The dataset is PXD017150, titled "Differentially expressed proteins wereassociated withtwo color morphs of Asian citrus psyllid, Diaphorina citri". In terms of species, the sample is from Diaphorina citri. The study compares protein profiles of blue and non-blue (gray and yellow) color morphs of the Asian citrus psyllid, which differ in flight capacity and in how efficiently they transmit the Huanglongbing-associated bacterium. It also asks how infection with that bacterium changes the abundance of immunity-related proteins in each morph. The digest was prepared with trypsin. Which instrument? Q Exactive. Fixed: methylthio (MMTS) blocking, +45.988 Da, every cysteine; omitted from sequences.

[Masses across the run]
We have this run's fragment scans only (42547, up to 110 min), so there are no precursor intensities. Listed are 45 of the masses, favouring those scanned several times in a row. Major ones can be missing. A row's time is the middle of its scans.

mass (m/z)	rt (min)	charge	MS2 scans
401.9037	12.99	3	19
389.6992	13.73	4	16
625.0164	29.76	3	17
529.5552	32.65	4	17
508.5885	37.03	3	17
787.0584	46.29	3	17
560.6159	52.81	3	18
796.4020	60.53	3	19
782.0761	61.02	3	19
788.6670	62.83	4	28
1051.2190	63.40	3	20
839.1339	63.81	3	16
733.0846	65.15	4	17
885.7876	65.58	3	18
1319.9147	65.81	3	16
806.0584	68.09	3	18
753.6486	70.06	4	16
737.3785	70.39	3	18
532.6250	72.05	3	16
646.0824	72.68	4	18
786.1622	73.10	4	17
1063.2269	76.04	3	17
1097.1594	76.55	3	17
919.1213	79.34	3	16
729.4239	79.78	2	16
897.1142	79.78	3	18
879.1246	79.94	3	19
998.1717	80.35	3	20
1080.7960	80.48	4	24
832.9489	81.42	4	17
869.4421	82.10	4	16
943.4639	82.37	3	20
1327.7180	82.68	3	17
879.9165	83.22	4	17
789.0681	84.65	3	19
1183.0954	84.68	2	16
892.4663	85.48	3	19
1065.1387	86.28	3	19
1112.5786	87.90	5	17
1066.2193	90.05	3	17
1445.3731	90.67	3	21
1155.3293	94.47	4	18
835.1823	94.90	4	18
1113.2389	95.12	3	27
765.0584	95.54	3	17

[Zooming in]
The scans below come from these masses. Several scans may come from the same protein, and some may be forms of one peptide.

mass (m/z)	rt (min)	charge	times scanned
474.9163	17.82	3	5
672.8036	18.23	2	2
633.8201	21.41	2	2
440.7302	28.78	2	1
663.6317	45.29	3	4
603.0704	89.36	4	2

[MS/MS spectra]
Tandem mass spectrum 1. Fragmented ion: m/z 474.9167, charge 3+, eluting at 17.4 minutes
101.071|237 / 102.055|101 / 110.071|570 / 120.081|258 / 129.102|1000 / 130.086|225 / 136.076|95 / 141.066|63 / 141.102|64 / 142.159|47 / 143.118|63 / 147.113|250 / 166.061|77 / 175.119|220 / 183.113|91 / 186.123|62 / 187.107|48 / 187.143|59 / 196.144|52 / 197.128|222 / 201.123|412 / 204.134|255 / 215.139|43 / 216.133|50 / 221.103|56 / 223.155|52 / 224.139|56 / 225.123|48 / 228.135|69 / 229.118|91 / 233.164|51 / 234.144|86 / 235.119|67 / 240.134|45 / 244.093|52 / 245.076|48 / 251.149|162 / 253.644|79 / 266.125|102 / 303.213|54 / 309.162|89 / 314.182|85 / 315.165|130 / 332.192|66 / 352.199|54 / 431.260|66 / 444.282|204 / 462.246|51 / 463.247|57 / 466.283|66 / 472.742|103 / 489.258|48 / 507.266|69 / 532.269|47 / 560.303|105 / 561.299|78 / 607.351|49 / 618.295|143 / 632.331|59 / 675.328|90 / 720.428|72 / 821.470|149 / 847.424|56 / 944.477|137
Fragment ions:
175.12  y1
303.21  y2
561.30  y4
632.33  y5
847.42  y7
944.48  y8
472.74  y8++
229.12  b2
240.13  b4++
532.27  y9-H2O++
201.12  a2
101.07  immonium Q
102.06  immonium E
110.07  immonium H
Possible identities:
* DLLHPSQAEEKR - 99%
Source protein: 40S ribosomal protein S27 (LOC103510550, Q0PXY2)

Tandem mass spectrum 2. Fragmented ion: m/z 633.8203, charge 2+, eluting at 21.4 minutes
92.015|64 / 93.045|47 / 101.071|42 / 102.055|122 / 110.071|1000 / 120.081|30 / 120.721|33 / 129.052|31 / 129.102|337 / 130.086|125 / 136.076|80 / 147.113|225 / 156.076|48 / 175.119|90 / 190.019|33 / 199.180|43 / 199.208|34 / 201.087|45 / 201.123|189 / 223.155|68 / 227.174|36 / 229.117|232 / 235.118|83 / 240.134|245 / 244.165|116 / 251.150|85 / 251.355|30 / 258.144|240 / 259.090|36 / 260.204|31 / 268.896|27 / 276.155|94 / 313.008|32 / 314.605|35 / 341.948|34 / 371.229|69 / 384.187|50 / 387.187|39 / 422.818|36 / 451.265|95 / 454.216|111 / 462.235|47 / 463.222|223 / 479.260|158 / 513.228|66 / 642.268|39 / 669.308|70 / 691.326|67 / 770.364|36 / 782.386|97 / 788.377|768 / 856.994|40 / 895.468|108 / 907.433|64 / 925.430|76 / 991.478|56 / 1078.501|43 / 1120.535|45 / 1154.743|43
Compared with scan 1, the neutral mass is about 156.10 Da lighter. The peaks in common include that scan's b2. Shifted by that mass: scan 1's y2 to 147.11 (y1 here), y7 to 691.33 (y6 here), y8 to 788.38 (y7 here).
Fragment ions:
147.11  y1
276.16  y2
691.33  y6
788.38  y7
925.43  y8
463.22  y8++
229.12  b2
479.26  b4
991.48  b9
1120.54  b10
129.10  y1-H2O
130.09  y1-NH3
258.14  y2-H2O
387.19  y3-H2O
770.36  y7-H2O
907.43  y8-H2O
454.22  y8-H2O++
201.12  a2
451.27  a4
199.18  internal LL-CO
201.09  internal AE
223.16  internal LH-CO
227.17  internal LL
235.12  internal HP
251.15  internal LH
259.09  internal EE
384.19  internal PSQA
513.23  internal PSQAE
642.27  internal PSQAEE
101.07  immonium Q
102.06  immonium E
110.07  immonium H
Possible identities:
* DLLHPSQAEEK - 99%
Source protein: 40S ribosomal protein S27 (LOC103510550, Q0PXY2)

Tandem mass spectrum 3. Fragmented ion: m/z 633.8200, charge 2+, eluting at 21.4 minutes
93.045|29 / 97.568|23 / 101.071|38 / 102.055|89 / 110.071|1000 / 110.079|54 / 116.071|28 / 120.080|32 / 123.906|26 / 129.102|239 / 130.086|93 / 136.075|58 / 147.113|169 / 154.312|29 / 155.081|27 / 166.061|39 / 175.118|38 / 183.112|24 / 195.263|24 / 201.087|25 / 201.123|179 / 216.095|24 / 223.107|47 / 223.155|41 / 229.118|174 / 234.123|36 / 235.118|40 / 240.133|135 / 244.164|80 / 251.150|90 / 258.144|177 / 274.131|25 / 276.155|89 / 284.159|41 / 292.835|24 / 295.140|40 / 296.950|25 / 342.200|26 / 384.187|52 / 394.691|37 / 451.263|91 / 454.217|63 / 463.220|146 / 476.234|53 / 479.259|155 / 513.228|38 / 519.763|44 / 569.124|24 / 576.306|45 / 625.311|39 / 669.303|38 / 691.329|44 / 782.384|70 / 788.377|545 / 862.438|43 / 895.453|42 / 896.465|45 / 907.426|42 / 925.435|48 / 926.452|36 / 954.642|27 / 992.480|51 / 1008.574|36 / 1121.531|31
The same precursor as scan 2 and at about the same time. The peaks in common include that scan's b2, b4, y1, y2, y6, y7, y8 and y8++.
Fragment ions:
147.11  y1
276.16  y2
476.23  y4
691.33  y6
788.38  y7
394.69  y7++
925.44  y8
463.22  y8++
519.76  y9++
229.12  b2
342.20  b3
479.26  b4
576.31  b5
862.44  b8
129.10  y1-H2O
130.09  y1-NH3
258.14  y2-H2O
907.43  y8-H2O
454.22  y8-H2O++
201.12  a2
451.26  a4
625.31  parent-NH3++
201.09  internal AE
216.10  internal SQ
223.16  internal LH-CO
235.12  internal HP
251.15  internal LH
384.19  internal PSQA
513.23  internal PSQAE
101.07  immonium Q
102.06  immonium E
110.07  immonium H
Possible identities:
* DLLHPSQAEEK - 99%
Source protein: 40S ribosomal protein S27 (LOC103510550, Q0PXY2)

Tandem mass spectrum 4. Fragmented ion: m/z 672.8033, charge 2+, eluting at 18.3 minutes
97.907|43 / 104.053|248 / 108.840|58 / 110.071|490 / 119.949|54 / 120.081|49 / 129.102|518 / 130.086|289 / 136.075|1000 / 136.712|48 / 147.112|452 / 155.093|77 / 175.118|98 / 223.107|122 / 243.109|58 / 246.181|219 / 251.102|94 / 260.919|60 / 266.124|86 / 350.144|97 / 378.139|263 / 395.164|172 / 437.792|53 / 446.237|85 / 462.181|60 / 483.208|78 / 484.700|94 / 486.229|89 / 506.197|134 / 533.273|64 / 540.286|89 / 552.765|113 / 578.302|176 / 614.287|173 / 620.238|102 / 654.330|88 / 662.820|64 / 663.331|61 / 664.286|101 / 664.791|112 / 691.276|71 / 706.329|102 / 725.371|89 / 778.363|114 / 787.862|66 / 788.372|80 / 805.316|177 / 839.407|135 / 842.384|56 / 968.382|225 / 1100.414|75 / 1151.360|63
Fragment ions:
147.11  y1
246.18  y2
540.29  y4
654.33  y5
725.37  y6
839.41  y7
552.77  y9++
378.14  b3
506.20  b4
620.24  b5
691.28  b6
805.32  b7
968.38  b8
484.70  b8++
129.10  y1-H2O
130.09  y1-NH3
350.14  a3
664.29  parent-NH3++
243.11  internal QN
266.12  internal HQ
395.16  internal EHQ
104.05  immonium M
110.07  immonium H
136.08  immonium Y
664.79  parent-NH3++ isotope
Possible identities:
* (pyro)-QEHQNANYMVK - 99%
Source protein: non-specific serine/threonine protein kinase (LOC103509632, A0A1S3D1R4)

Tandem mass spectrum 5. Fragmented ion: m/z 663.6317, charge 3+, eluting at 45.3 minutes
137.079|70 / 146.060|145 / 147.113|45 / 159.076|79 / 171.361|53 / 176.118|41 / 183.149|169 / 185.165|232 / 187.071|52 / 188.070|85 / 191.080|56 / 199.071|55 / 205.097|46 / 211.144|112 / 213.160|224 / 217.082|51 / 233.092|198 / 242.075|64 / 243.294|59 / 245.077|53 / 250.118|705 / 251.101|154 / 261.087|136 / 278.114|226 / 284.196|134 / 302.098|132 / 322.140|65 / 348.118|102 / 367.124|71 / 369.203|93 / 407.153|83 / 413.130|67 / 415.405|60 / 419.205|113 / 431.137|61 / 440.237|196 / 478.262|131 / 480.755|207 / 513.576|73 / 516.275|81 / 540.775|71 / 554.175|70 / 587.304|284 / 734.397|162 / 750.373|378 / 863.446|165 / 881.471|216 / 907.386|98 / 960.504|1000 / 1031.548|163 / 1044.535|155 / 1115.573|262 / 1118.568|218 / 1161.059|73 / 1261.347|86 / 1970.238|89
Fragment ions:
369.20  y3
440.24  y4
587.30  y5
750.37  y6
863.45  y7
960.50  y8
480.76  y8++
1031.55  y9
516.28  y9++
1118.57  y10
278.11  b2
407.15  b3
261.09  b2-NH3
250.12  a2
159.08  internal SA
183.15  internal PL-CO
187.07  internal DA
211.14  internal PL
217.08  internal ED-CO
233.09  internal YS-H2O
245.08  internal ED
251.10  internal YS
302.10  internal DAD
322.14  internal YSA
Possible identities:
* NYEDADYSAPLYFAHGR - 99%
Source protein: non-specific serine/threonine protein kinase (LOC103509632, A0A1S3D1R4)
Probably co-isolated: VIAYFATVGASTK, 2+, precursor 664.37. Ions: y1 147.11, b2 213.16, b3 284.20, y9 881.47, y10 1044.54, y11 1115.57

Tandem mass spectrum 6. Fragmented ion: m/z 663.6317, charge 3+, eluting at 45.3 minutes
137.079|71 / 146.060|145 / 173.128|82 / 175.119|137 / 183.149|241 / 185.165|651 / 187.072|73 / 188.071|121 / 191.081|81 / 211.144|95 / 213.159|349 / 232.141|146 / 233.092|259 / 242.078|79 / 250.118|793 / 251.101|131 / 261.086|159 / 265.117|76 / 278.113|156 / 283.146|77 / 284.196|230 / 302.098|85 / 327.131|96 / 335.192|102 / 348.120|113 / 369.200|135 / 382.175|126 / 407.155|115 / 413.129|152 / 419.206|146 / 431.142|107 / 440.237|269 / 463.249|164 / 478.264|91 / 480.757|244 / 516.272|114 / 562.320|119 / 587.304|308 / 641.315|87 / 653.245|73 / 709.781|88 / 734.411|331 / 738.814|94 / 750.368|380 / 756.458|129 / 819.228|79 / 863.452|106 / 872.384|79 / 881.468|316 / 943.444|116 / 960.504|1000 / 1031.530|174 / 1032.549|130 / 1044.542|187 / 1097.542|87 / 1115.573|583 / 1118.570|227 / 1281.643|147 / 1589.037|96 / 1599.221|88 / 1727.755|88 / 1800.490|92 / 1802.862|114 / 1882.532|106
Same precursor as scan 5 and at about the same time. Recurring here: scan 5's y5, y6, y7, y8, y8++, y9, y9++ and y10.
Fragment ions:
175.12  y1
232.14  y2
369.20  y3
440.24  y4
587.30  y5
750.37  y6
863.45  y7
960.50  y8
480.76  y8++
1031.53  y9
516.27  y9++
1118.57  y10
1281.64  y11
641.32  y11++
278.11  b2
407.16  b3
261.09  b2-NH3
250.12  a2
183.15  internal PL-CO
187.07  internal DA
211.14  internal PL
233.09  internal YS-H2O
251.10  internal YS
302.10  internal DAD
382.18  internal YFA
431.14  internal EDAD
Possible identities:
* NYEDADYSAPLYFAHGR - 99%
Source protein: non-specific serine/threonine protein kinase (LOC103509632, A0A1S3D1R4)
Probably co-isolated: VIAYFATVGASTK, 2+, precursor 664.37. Ions: b2 213.16, b3 284.20, y3 335.19, y5 463.25, y6 562.32, y9 881.47, y10 1044.54, y11 1115.57

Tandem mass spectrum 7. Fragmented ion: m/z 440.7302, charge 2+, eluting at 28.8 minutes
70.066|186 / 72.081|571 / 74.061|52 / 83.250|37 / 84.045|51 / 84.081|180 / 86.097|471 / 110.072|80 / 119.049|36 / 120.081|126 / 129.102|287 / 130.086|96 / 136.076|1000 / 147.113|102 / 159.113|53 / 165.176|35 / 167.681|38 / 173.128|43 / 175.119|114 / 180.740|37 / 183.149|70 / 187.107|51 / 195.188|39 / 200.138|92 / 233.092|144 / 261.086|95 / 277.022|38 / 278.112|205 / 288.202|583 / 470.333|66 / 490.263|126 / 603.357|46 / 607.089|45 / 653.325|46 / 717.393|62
Fragment ions:
175.12  y1
288.20  y2
490.26  y4
603.36  y5
717.39  y6
278.11  b2
261.09  b2-NH3
86.10  immonium L/I
136.08  immonium Y
Possible identities:
* YNISDIR - 98%
Source protein: cAMP-dependent protein kinase type II regulatory subunit-like (LOC103521753, A0A1S3DNN7)

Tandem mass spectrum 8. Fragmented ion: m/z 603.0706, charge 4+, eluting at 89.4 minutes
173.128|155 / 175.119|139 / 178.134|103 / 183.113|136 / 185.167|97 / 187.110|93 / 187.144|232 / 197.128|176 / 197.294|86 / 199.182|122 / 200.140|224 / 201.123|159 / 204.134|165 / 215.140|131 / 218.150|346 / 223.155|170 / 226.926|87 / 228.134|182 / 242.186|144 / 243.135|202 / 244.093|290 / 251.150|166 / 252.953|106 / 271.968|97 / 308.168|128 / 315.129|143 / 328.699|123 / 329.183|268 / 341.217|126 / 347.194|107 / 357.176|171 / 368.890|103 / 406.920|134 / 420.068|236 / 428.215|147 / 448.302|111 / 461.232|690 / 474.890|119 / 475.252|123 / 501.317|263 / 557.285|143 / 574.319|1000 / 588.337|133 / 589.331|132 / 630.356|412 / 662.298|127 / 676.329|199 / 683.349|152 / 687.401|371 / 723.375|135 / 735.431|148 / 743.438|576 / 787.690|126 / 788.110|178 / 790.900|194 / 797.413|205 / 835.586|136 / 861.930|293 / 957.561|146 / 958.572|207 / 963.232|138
Fragment ions: none
Possible identities: none found

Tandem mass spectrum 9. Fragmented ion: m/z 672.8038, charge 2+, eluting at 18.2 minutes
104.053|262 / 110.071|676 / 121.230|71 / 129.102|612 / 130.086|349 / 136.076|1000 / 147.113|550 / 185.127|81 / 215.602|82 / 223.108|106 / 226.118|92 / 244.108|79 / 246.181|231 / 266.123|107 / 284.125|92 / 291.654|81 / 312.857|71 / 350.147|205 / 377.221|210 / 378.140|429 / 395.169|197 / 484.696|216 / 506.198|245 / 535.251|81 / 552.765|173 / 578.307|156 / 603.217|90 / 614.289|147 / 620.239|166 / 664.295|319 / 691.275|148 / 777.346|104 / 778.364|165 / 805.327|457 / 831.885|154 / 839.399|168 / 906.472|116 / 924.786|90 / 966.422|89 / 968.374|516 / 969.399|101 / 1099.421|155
Same precursor as scan 4 and at about the same time. The peaks in common include scan 4's b6, b7, b8, b8++, y1, y2, y7 and y9++.
Fragment ions:
147.11  y1
246.18  y2
377.22  y3
839.40  y7
552.77  y9++
378.14  b3
506.20  b4
620.24  b5
691.28  b6
805.33  b7
968.37  b8
484.70  b8++
1099.42  b9
129.10  y1-H2O
130.09  y1-NH3
603.22  b5-NH3
350.15  a3
664.30  parent-NH3++
266.12  internal HQ
395.17  internal EHQ
104.05  immonium M
110.07  immonium H
136.08  immonium Y
Possible identities:
* (pyro)-QEHQNANYMVK - 99%
Source protein: non-specific serine/threonine protein kinase (LOC103509632, A0A1S3D1R4)

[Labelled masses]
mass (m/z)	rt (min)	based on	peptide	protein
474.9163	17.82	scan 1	DLLHPSQAEEKR	40S ribosomal protein S27 (Q0PXY2)
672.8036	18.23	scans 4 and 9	(pyro)-QEHQNANYMVK	non-specific serine/threonine protein kinase (A0A1S3D1R4)
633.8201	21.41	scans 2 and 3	DLLHPSQAEEK	40S ribosomal protein S27 (Q0PXY2)
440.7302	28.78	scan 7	YNISDIR	cAMP-dependent protein kinase type II regulatory subunit-like (A0A1S3DNN7)
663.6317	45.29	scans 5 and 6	NYEDADYSAPLYFAHGR	non-specific serine/threonine protein kinase (A0A1S3D1R4)
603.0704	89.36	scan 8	unassigned	-

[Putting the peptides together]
- Scans 1, 2 and 3: 2 peptides of 40S ribosomal protein S27 (LOC103510550, Q0PXY2). These scans cover residues 6-17 of its 84 residues.
- Scans 4, 5, 6 and 9: 2 peptides of non-specific serine/threonine protein kinase (LOC103509632, A0A1S3D1R4). These scans cover residues 683-710 of its 718 residues.